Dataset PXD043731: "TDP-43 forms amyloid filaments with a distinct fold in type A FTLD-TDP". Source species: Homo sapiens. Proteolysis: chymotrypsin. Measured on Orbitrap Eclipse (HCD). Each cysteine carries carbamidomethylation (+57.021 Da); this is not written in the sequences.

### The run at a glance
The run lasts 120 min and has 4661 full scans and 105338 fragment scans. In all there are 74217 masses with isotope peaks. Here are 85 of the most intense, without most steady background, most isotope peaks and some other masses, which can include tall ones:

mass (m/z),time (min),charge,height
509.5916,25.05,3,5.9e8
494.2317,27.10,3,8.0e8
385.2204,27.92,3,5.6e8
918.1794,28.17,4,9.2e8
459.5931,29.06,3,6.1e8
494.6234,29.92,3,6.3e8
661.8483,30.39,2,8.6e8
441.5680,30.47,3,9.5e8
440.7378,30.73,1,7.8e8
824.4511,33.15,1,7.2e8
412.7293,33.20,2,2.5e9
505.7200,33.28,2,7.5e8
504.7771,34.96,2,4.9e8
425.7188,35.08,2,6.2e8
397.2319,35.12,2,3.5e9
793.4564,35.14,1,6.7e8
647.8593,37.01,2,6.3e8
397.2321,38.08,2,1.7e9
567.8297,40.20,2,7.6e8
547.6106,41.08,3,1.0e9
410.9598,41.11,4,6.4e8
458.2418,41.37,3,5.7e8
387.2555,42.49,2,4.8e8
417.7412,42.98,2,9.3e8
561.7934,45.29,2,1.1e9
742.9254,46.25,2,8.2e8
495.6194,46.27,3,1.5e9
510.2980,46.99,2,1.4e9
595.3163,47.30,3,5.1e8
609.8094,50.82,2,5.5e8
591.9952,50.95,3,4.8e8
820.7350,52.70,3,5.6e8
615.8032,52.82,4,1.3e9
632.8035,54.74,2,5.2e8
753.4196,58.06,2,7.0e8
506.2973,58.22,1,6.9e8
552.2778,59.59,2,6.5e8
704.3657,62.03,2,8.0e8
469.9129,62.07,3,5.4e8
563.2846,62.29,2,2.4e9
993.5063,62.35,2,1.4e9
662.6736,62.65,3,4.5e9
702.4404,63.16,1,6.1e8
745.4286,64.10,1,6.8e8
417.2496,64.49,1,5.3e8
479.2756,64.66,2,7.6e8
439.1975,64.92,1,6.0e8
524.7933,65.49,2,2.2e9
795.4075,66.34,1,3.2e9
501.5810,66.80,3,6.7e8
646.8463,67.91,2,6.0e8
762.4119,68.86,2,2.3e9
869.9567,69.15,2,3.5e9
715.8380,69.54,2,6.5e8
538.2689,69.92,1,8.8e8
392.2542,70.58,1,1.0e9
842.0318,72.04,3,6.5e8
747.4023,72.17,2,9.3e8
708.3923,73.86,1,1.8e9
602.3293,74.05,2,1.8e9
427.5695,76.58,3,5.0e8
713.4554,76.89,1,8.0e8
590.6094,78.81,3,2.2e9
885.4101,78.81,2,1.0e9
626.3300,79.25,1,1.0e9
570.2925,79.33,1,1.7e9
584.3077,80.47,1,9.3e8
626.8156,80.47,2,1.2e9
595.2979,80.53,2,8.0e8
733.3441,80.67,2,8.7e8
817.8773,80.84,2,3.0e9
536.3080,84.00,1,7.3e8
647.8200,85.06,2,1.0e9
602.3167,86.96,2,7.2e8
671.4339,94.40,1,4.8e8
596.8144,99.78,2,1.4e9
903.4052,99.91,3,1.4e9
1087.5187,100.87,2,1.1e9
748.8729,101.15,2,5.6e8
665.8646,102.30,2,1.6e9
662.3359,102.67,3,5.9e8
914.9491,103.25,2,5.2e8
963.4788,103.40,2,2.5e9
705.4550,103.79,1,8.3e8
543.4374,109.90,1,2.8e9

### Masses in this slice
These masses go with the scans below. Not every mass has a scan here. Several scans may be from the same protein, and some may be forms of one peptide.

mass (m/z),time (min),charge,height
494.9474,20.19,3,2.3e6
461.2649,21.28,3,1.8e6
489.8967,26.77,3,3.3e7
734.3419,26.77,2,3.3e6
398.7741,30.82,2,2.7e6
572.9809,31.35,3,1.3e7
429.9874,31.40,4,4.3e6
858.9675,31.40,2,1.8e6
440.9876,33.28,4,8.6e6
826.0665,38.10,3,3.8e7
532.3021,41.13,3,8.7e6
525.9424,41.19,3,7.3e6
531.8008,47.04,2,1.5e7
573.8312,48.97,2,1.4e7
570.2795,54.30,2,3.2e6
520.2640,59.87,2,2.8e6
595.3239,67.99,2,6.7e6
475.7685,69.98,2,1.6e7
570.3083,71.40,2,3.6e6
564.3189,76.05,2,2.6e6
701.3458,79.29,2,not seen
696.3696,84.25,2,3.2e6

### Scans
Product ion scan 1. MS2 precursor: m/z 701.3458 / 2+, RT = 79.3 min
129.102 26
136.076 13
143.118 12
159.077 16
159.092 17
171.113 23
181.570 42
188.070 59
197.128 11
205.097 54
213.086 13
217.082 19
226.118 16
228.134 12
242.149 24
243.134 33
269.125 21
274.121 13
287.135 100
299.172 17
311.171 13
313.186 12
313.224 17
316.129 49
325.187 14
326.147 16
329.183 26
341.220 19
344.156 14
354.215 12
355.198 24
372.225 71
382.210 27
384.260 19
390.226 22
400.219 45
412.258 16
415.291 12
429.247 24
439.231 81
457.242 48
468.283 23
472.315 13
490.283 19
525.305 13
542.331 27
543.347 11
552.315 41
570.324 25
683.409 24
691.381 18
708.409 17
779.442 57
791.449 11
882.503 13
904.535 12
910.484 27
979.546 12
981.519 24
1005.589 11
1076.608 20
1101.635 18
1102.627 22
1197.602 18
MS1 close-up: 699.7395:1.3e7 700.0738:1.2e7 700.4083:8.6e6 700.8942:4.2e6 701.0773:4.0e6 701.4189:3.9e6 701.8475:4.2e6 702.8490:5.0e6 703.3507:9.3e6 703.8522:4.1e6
Matches:
  TGKGGPPLAMASEW 90%
Labelled peaks:
159.077 → b(2)
159.092 → imm(W)
205.097 → y(1)
316.129 → y(2)-H2O
390.226 → b(9)²⁺
691.381 → b(8)-NH3
708.409 → b(8)
779.442 → b(9)
910.484 → b(10)
981.519 → b(11)
1197.602 → b(13)

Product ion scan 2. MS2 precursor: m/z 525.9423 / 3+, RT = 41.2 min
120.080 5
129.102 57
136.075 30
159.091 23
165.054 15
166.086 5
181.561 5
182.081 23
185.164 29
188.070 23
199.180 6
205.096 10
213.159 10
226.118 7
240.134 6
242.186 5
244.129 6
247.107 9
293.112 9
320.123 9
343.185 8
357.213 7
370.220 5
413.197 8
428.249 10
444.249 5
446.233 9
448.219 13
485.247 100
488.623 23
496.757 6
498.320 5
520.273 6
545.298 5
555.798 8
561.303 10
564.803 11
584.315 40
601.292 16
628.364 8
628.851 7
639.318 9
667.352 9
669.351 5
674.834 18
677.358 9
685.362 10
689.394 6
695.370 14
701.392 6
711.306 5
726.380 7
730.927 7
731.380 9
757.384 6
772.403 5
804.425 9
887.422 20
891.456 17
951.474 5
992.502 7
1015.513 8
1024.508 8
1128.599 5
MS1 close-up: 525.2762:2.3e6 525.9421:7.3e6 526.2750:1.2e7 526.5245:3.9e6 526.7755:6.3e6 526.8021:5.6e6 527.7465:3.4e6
Matches:
  RVGGDVTSDKLKDW 99%
Labelled peaks:
120.080 → b(2)-NH3²⁺
159.091 → imm(W)
205.096 → y(1)
242.186 → internal-KL
244.129 → internal-DK
320.123 → y(2)
343.185 → b(7)²⁺
357.213 → internal-DKL
370.220 → b(4)
444.249 → internal-SDKL
446.233 → y(7)²⁺
448.219 → y(3)
485.247 → b(5)
496.757 → y(8)²⁺
555.798 → b(11)-H2O²⁺
561.303 → y(4)
564.803 → b(11)²⁺
584.315 → b(6)
628.851 → b(12)²⁺
667.352 → b(7)-H2O
677.358 → b(13)-H2O²⁺
685.362 → b(7)
689.394 → y(5)
804.425 → y(6)
887.422 → b(9)
891.456 → y(7)
992.502 → y(8)
1015.513 → b(10)
1128.599 → b(11)

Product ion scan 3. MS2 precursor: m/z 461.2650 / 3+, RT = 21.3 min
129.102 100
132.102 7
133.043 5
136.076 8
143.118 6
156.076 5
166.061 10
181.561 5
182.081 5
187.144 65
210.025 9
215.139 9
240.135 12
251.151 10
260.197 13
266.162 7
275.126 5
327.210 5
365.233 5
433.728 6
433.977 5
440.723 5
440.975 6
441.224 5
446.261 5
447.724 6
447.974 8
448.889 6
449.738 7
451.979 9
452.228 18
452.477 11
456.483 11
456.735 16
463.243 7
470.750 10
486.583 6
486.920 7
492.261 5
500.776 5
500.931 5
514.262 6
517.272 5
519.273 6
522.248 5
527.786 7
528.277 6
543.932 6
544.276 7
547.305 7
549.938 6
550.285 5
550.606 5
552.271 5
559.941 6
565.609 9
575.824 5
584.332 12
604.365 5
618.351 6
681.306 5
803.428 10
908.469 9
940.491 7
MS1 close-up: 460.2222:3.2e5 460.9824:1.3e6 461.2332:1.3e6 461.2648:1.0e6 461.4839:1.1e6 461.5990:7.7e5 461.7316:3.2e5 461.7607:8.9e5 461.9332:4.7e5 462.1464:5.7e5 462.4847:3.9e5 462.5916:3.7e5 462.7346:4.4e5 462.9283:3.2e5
Matches:
  TLKVHGQATGEKL 99%
Labelled peaks:
132.102 → y(1)
187.144 → a(2)
215.139 → b(2)
260.197 → y(2)
365.233 → internal-KVH
446.261 → y(4)
470.750 → y(9)²⁺
547.305 → y(5)
575.824 → y(11)-NH3²⁺
584.332 → y(11)²⁺
618.351 → y(6)
803.428 → y(8)
940.491 → y(9)

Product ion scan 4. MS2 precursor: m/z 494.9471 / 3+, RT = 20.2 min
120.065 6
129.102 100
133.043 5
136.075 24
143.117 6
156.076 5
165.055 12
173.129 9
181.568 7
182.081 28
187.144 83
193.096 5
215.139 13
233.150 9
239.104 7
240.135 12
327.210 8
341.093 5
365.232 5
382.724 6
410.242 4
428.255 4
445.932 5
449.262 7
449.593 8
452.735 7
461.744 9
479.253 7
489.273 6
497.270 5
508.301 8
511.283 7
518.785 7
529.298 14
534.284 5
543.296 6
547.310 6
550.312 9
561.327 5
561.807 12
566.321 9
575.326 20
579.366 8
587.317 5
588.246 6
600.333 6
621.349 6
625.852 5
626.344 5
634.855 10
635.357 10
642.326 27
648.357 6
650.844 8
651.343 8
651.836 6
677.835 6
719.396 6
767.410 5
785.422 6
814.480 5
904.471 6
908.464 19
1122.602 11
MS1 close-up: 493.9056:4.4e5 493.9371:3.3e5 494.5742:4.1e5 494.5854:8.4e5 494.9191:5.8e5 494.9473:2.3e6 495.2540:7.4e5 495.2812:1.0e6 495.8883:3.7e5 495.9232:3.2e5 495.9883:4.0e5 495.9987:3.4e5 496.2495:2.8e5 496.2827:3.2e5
Relative to scan 3, the neutral mass is about 101.05 Da heavier. The peaks in common include that scan's b(2). Moved by the same mass: scan 3's y(1) to 233.150 (y(2) here), y(4) to 547.310 (y(5) here), y(5) to 648.357 (y(6) here), y(6) to 719.396 (y(7) here), y(8) to 904.471 (y(9) here).
Matches:
  TLKVHGQATGEKLT 99%
Labelled peaks:
120.065 → y(1)
187.144 → a(2)
215.139 → b(2)
233.150 → y(2)
365.232 → internal-KVH
382.724 → b(7)²⁺
452.735 → y(9)²⁺
489.273 → p-NH3³⁺
497.270 → b(10)²⁺
529.298 → y(5)-H2O
547.310 → y(5)
561.807 → b(11)²⁺
579.366 → b(5)
625.852 → b(12)²⁺
626.344 → y(12)-NH3²⁺
634.855 → y(12)²⁺
635.357 → y(12)²⁺ 13C
648.357 → y(6)
719.396 → y(7)
904.471 → y(9)
1122.602 → b(11)

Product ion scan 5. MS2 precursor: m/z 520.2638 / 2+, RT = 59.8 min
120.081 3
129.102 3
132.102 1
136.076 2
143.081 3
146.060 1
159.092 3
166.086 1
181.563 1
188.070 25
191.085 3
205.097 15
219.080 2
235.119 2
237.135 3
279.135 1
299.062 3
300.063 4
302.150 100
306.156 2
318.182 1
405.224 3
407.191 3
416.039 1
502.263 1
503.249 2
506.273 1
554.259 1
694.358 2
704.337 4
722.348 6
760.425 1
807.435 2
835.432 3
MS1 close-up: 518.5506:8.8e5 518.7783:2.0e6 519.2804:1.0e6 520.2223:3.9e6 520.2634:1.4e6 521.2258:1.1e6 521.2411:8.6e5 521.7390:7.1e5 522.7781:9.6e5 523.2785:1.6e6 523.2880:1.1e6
Matches:
  APHVTSEIW 99%
Labelled peaks:
159.092 → imm(W)
205.097 → y(1)
306.156 → b(3)
318.182 → y(2)
405.224 → b(4)
506.273 → b(5)
694.358 → a(7)
704.337 → b(7)-H2O
722.348 → b(7)
807.435 → a(8)
835.432 → b(8)

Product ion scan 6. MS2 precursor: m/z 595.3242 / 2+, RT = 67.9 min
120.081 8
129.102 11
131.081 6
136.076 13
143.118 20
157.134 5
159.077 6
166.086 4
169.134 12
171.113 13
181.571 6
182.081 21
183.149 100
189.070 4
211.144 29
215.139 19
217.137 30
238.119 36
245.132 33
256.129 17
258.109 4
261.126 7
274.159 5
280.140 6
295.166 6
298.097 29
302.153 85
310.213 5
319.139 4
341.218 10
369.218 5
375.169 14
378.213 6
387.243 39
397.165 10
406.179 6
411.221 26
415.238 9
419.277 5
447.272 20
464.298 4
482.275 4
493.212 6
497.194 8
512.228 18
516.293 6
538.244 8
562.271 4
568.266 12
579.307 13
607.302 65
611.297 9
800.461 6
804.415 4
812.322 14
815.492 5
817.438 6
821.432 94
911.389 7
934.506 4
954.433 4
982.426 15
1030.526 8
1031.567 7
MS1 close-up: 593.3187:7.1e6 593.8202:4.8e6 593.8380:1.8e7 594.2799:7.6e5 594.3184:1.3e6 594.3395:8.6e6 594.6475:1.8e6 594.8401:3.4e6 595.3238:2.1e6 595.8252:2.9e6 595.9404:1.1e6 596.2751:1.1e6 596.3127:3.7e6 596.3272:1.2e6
Matches:
  GTPIPIVHCPV 99%
Labelled peaks:
131.081 → a(2)
159.077 → b(2)
215.139 → y(2)
238.119 → b(3)-H2O
256.129 → b(3)
310.213 → internal-PIV
341.218 → a(4)
369.218 → b(4)
375.169 → y(3)
397.165 → internal-VHC
411.221 → y(7)²⁺
447.272 → internal-PIVH
512.228 → y(4)
516.293 → y(9)²⁺
607.302 → internal-PIVHC
611.297 → y(5)
821.432 → y(7)
1031.567 → y(9)

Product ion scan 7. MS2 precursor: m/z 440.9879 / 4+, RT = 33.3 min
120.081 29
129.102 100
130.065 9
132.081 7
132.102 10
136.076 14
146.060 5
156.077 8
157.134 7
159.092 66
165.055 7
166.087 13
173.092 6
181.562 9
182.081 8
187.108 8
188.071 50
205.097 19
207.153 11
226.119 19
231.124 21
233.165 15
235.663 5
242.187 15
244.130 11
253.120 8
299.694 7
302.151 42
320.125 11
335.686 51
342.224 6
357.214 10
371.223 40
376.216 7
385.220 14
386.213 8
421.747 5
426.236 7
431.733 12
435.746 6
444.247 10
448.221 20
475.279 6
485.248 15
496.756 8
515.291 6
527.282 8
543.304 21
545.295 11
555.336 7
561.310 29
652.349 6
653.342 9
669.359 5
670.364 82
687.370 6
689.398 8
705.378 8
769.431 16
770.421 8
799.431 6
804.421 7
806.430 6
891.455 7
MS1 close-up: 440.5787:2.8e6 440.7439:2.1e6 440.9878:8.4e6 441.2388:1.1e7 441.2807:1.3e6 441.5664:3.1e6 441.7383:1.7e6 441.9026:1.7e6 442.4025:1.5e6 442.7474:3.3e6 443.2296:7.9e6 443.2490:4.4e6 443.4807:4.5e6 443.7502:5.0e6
Relative to scan 2, this peptide measures about 185.12 Da heavier. The peaks in common include scan 2's y(1), y(2), y(3), y(5), y(6), y(7) and y(8)²⁺. Shifted by that mass, divided by the ion's charge: that scan's b(4) to 555.336 (b(6) here), b(5) to 670.364 (b(7) here), b(6) to 769.431 (b(8) here), b(7)²⁺ to 435.746 (b(9)²⁺ here).
Matches:
  GKRVGGDVTSDKLKDW 99%
Labelled peaks:
159.092 → imm(W)
205.097 → y(1)
320.125 → y(2)
335.686 → b(7)²⁺
342.224 → b(3)
357.214 → internal-DKL
376.216 → b(8)-H2O²⁺
385.220 → b(8)²⁺
435.746 → b(9)²⁺
444.247 → internal-SDKL
448.221 → y(3)
496.756 → y(8)²⁺
555.336 → b(6)
652.349 → b(7)-H2O
653.342 → b(7)-NH3
670.364 → b(7)
689.398 → y(5)
769.431 → b(8)
804.421 → y(6)
891.455 → y(7)

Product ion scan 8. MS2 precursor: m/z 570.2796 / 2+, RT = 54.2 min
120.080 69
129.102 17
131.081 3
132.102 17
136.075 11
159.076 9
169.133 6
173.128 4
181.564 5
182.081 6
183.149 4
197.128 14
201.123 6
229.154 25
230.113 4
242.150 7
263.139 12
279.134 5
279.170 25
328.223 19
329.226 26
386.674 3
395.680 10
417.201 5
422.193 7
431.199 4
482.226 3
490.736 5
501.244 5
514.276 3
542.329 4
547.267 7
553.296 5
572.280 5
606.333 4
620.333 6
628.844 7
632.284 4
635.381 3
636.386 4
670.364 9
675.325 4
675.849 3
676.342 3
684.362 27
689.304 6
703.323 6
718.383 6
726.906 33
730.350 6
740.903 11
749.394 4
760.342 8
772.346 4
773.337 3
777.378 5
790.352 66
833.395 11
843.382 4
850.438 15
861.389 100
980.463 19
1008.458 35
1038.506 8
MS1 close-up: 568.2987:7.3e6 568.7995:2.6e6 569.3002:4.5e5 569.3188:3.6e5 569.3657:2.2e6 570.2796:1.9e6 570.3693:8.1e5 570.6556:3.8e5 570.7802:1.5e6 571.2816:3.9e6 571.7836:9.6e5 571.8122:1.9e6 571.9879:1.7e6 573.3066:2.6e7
Matches:
  TGMTRQDAFL 99%
Labelled peaks:
120.080 → imm(F)
131.081 → a(2)
132.102 → y(1)
159.076 → b(2)
279.170 → y(2)
386.674 → b(7)-H2O²⁺
395.680 → b(7)²⁺
422.193 → b(8)-H2O²⁺
431.199 → b(8)²⁺
501.244 → internal-TRQD
547.267 → b(5)
675.325 → b(6)
749.394 → y(6)
772.346 → b(7)-H2O
790.352 → b(7)
833.395 → a(8)
843.382 → b(8)-H2O
850.438 → y(7)
861.389 → b(8)
980.463 → a(9)
1008.458 → b(9)
1038.506 → y(9)

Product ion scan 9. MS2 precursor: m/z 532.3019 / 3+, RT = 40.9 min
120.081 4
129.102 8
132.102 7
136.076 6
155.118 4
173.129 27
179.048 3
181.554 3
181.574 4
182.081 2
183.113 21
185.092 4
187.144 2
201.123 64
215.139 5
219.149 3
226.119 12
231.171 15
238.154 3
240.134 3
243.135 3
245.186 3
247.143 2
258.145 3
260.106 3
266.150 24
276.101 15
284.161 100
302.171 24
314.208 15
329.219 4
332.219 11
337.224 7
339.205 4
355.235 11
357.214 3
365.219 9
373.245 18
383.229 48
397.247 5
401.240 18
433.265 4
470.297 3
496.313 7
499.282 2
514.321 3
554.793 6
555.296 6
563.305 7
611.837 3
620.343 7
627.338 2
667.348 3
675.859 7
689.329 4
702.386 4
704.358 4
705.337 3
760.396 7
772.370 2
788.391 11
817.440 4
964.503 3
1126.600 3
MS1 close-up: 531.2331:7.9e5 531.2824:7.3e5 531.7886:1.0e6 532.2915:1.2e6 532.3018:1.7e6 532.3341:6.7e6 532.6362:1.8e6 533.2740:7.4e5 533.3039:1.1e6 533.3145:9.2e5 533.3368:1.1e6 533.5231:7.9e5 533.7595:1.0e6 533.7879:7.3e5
Matches:
  IEARASGKSPQPQLL 90%
Labelled peaks:
132.102 → y(1)
215.139 → a(2)
243.135 → b(2)
245.186 → y(2)
355.235 → y(3)-H2O
373.245 → y(3)
470.297 → y(4)
499.282 → b(10)²⁺
554.793 → b(11)-NH3²⁺
555.296 → b(11)-NH3²⁺ 13C
563.305 → b(11)²⁺
611.837 → b(12)²⁺
667.348 → b(7)-H2O
675.859 → b(13)²⁺

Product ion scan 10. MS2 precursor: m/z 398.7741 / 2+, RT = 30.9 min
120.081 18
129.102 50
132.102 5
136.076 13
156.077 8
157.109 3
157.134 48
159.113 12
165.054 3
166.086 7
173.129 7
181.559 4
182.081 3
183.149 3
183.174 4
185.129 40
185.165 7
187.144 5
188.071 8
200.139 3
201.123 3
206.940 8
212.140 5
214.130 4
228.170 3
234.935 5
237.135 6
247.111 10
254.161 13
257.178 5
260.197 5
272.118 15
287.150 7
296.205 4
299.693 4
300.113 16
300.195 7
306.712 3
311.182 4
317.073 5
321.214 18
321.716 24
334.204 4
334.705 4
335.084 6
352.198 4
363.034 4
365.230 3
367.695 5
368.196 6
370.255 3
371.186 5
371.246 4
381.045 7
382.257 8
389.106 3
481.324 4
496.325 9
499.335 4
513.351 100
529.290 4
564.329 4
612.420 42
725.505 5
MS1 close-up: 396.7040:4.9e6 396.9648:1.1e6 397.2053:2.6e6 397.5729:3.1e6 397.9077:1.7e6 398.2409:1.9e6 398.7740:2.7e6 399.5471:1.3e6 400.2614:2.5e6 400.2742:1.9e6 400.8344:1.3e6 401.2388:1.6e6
Matches:
  ALVPRKL 99%
Labelled peaks:
132.102 → y(1)
157.134 → a(2)
185.129 → b(2)
257.178 → y(4)²⁺
260.197 → y(2)
306.712 → y(5)²⁺
382.257 → internal-PRK
481.324 → internal-VPRK
496.325 → y(4)-NH3
513.351 → y(4)
612.420 → y(5)
725.505 → y(6)

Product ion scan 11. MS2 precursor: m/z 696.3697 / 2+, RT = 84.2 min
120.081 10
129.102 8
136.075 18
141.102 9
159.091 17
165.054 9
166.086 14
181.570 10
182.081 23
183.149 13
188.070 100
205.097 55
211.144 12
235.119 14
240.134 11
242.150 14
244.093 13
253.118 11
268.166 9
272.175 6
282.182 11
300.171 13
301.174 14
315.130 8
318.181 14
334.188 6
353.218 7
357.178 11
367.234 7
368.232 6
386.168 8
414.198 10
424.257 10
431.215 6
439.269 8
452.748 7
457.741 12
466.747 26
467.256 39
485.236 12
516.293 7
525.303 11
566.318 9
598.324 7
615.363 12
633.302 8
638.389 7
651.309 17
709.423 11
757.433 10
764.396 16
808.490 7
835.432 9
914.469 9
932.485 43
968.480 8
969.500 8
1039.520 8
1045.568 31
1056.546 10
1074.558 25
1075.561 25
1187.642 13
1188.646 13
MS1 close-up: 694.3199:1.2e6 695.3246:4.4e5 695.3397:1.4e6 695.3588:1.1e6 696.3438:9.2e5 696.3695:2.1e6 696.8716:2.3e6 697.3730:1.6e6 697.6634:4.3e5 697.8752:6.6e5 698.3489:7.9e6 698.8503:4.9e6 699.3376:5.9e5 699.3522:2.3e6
Relative to scan 5, this peptide measures about 352.21 Da heavier. The peaks in common include scan 5's y(1) and y(2). Moved by the same mass: scan 5's b(4) to 757.433 (b(8) here), b(7) to 1074.558 (b(11) here), b(8) to 1187.642 (b(12) here).
Matches:
  AAPLAPHVTSEIW 99%
Labelled peaks:
159.091 → imm(W)
205.097 → y(1)
240.134 → b(3)
300.171 → y(2)-H2O
318.181 → y(2)
353.218 → b(4)
424.257 → b(5)
757.433 → b(8)
968.480 → y(8)
1039.520 → y(9)
1056.546 → b(11)-H2O
1074.558 → b(11)
1075.561 → b(11) 13C
1187.642 → b(12)
1188.646 → b(12) 13C

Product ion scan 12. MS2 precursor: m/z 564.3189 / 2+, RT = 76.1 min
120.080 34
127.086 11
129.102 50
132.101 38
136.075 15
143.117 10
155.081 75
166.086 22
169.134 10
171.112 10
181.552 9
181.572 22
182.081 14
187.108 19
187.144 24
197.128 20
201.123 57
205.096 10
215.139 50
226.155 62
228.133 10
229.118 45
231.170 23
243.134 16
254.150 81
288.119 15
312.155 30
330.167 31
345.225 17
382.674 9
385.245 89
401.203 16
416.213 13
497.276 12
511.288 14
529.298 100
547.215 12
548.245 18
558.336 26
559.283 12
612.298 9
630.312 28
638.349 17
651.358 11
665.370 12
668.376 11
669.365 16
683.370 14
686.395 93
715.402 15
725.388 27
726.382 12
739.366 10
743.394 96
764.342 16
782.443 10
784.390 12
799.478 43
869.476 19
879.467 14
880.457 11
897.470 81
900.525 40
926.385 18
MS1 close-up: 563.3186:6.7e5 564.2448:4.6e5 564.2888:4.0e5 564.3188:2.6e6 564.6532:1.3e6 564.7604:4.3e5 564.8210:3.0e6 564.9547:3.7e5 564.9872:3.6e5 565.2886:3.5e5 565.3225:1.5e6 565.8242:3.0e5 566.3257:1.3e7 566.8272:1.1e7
Matches:
  DVKTDALPGVL 99%
Labelled peaks:
132.101 → y(1)
187.108 → a(2)
231.170 → y(2)
254.150 → internal-PGV
288.119 → internal-TDA
385.245 → y(4)
401.203 → internal-TDAL
416.213 → internal-KTDA
612.298 → b(6)-H2O
630.312 → b(6)
715.402 → a(7)
725.388 → b(7)-H2O
743.394 → b(7)
869.476 → a(9)
879.467 → b(9)-H2O
897.470 → b(9)

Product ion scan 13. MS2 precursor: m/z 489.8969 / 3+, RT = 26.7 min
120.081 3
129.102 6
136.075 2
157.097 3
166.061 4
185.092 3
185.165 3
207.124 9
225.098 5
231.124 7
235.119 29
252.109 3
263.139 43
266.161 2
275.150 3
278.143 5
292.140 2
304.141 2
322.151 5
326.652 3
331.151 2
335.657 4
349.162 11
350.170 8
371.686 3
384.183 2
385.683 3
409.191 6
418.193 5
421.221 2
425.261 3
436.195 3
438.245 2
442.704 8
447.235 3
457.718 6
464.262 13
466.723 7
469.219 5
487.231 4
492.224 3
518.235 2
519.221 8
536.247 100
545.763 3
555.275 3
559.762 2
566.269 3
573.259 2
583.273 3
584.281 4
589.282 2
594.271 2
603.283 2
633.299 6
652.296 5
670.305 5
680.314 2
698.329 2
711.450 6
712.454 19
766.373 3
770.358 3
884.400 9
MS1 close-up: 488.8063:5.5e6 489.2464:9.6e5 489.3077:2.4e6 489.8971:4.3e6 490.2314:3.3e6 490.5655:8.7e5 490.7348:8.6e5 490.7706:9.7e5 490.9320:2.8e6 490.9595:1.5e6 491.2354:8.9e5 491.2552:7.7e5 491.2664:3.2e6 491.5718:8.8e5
Matches:
  RYTDPHNPHSPF 99%
Labelled peaks:
120.081 → imm(F)
136.075 → imm(Y)
157.097 → internal-SP-CO
185.092 → internal-SP
207.124 → internal-PH-CO
225.098 → internal-HS
235.119 → internal-PH
252.109 → internal-HN
263.139 → y(2)
304.141 → internal-PHS-H2O
322.151 → internal-PHS
349.162 → internal-PHN
350.170 → y(3)
385.683 → b(6)²⁺
409.191 → y(7)-H2O²⁺
418.193 → y(7)²⁺
421.221 → b(3)
436.195 → internal-NPHS
442.704 → b(7)²⁺
457.718 → y(8)-H2O²⁺
466.723 → y(8)²⁺
469.219 → y(4)-H2O
487.231 → y(4)
518.235 → b(4)-H2O
519.221 → b(4)-NH3
536.247 → b(4)
559.762 → b(9)²⁺
566.269 → y(5)-H2O
583.273 → internal-PHNPH
584.281 → y(5)
594.271 → b(10)-H2O²⁺
603.283 → b(10)²⁺
633.299 → b(5)
670.305 → internal-PHNPHS
680.314 → y(6)-H2O
698.329 → y(6)
770.358 → b(6)
884.400 → b(7)

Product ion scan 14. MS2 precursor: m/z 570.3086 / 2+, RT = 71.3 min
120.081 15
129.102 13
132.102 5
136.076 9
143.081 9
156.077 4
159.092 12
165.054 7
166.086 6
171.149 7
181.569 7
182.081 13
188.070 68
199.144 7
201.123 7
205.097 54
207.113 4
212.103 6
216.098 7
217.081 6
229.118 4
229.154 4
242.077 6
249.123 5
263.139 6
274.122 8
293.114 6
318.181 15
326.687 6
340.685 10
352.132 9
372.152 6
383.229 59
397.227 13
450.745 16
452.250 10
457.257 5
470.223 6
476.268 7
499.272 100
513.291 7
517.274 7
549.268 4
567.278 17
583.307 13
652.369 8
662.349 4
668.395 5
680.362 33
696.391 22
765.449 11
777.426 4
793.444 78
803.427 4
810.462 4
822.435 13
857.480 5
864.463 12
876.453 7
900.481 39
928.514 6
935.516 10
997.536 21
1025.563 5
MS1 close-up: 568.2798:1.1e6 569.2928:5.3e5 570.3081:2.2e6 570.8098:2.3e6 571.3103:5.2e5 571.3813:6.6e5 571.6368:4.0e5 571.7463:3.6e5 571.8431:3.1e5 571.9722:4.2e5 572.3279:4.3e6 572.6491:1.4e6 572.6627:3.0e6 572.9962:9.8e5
Matches:
  AAPPEKDILW 99%
Labelled peaks:
143.081 → b(2)
159.092 → imm(W)
205.097 → y(1)
318.181 → y(2)
450.745 → y(7)²⁺
452.250 → internal-PPEK
470.223 → internal-PEKD
499.272 → y(8)²⁺
567.278 → internal-PPEKD
583.307 → internal-PEKDI
680.362 → internal-PPEKDI
696.391 → internal-PEKDIL
803.427 → y(6)
822.435 → b(8)
900.481 → y(7)
935.516 → b(9)
997.536 → y(8)

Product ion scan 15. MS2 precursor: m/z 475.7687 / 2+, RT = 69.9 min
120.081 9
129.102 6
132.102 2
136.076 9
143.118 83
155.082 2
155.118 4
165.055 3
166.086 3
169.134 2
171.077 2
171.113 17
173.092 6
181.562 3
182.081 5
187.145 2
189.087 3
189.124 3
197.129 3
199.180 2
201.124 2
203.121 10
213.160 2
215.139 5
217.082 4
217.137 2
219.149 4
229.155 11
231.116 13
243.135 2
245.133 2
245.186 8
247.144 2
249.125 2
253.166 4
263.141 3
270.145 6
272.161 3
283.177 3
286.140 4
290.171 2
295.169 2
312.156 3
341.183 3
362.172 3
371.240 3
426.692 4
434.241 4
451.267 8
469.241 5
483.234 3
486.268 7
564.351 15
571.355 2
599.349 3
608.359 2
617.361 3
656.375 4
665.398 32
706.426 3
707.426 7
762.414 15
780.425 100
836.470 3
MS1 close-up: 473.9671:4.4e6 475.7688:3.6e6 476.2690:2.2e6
Matches:
  GIDTIRLY 99%
Labelled peaks:
136.076 → imm(Y)
143.118 → a(2)
171.113 → b(2)
182.081 → y(1)
187.145 → internal-TI-CO
189.087 → internal-DT-CO
197.129 → internal-TI-H2O
215.139 → internal-TI
217.082 → internal-DT
286.140 → b(3)
295.169 → y(2)
371.240 → internal-TIR
434.241 → y(3)-NH3
451.267 → y(3)
486.268 → internal-DTIR
564.351 → y(4)
656.375 → b(6)
665.398 → y(5)
762.414 → y(6)-H2O
780.425 → y(6)

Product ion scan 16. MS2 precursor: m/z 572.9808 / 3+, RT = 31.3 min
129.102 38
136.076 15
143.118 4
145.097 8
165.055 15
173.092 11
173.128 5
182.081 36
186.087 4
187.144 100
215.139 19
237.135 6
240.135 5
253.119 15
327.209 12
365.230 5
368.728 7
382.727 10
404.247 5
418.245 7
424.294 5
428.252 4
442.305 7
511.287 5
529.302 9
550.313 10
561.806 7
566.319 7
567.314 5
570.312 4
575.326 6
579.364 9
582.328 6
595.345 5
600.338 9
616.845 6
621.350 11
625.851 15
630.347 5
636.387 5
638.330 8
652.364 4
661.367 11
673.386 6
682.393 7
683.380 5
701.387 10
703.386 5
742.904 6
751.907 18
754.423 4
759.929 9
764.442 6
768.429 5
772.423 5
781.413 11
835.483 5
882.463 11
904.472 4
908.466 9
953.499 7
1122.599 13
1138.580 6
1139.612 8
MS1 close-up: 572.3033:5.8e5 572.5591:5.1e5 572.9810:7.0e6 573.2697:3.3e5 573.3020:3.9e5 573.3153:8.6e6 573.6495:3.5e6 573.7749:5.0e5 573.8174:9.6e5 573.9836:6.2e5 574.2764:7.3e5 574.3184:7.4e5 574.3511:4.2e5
Relative to scan 4, this peptide measures about 234.10 Da heavier. The peaks in common include that scan's b(2), b(5), b(7)²⁺, b(11), b(11)²⁺ and b(12)²⁺. Moved by the same mass, divided by the ion's charge: scan 4's y(5) to 781.413 (y(7) here), y(6) to 882.463 (y(8) here), y(7) to 953.499 (y(9) here), y(9) to 1138.580 (y(11) here), y(12)²⁺ to 751.907 (y(14)²⁺ here).
Matches:
  TLKVHGQATGEKLTAY 99%
Labelled peaks:
136.076 → imm(Y)
145.097 → internal-AT-CO
173.092 → internal-AT
182.081 → y(1)
186.087 → internal-GQ
187.144 → a(2)
215.139 → b(2)
237.135 → internal-VH
253.119 → y(2)
365.230 → internal-KVH
382.727 → b(7)²⁺
418.245 → b(8)²⁺
424.294 → b(4)-H2O
428.252 → internal-GEKL
442.305 → b(4)
561.806 → b(11)²⁺
567.314 → p-NH3³⁺
579.364 → b(5)
595.345 → y(5)
616.845 → b(12)-H2O²⁺
625.851 → b(12)²⁺
636.387 → b(6)
638.330 → y(12)²⁺
673.386 → b(13)-H2O²⁺
682.393 → b(13)²⁺
742.904 → y(14)-H2O²⁺
751.907 → y(14)²⁺
759.929 → b(15)-NH3²⁺
764.442 → b(7)
768.429 → b(15)²⁺
781.413 → y(7)
835.483 → b(8)
882.463 → y(8)
953.499 → y(9)
1122.599 → b(11)
1138.580 → y(11)

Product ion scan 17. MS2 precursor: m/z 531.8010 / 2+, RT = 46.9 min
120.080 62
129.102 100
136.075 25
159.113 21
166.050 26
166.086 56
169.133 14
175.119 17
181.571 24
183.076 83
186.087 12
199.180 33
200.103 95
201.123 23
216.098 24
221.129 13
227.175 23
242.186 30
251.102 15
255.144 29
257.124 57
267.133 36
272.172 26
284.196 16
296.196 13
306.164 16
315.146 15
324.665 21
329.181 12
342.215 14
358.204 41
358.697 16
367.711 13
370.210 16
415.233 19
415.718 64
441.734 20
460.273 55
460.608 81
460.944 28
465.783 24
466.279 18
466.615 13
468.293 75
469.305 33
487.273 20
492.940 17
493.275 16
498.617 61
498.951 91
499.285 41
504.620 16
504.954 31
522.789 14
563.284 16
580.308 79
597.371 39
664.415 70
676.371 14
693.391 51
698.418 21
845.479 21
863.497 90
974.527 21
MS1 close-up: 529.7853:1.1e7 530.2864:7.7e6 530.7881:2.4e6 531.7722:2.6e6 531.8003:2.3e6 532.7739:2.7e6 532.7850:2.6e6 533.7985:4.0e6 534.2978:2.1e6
Matches:
  AQGLIKGQTF 99%
Labelled peaks:
120.080 → imm(F)
166.086 → y(1)
183.076 → b(2)-NH3
200.103 → b(2)
257.124 → b(3)
267.133 → y(2)
284.196 → internal-GLI
342.215 → a(4)
370.210 → b(4)
415.233 → internal-KGQT
487.273 → y(9)-H2O²⁺
522.789 → p-H2O²⁺
563.284 → y(5)-NH3
580.308 → y(5)
676.371 → y(6)-NH3
693.391 → y(6)
845.479 → y(8)-H2O
863.497 → y(8)
974.527 → y(9)-NH3

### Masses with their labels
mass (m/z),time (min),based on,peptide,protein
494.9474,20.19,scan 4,TLKVHGQATGEKLT,LARS2
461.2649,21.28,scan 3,TLKVHGQATGEKL,LARS2
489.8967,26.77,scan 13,RYTDPHNPHSPF,LARS2
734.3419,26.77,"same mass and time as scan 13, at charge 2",RYTDPHNPHSPF,LARS2
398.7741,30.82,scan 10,ALVPRKL,LARS2
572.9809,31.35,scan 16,TLKVHGQATGEKLTAY,LARS2
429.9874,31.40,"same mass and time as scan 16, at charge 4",TLKVHGQATGEKLTAY,LARS2
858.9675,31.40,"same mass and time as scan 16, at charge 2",TLKVHGQATGEKLTAY,LARS2
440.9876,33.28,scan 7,GKRVGGDVTSDKLKDW,LARS2
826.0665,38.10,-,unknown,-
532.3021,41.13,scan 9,IEARASGKSPQPQLL,LARS2
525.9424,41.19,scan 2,RVGGDVTSDKLKDW,LARS2
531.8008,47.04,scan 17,AQGLIKGQTF,LARS2
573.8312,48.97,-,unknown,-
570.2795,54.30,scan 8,TGMTRQDAFL,LARS2
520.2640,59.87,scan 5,APHVTSEIW,LARS2
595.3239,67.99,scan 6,GTPIPIVHCPV,LARS2
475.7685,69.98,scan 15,GIDTIRLY,LARS2
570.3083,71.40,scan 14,AAPPEKDILW,LARS2
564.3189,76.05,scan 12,DVKTDALPGVL,LARS2
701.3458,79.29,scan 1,TGKGGPPLAMASEW,LARS2
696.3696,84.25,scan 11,AAPLAPHVTSEIW,LARS2

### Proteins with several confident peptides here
- Scans 1, 2, 3, 4, 5, 6, 7, 8, 9, 10, 11, 12, 13, 14, 15, 16 and 17: 17 peptides of Leucine--tRNA ligase, mitochondrial (LARS2, Q15031). These scans cover residues 284-299, 415-424, 432-447, 456-466, 488-501, 532-543, 595-604, 658-665, 669-689, 703-717, 788-800 and 804-810 of its 903 residues.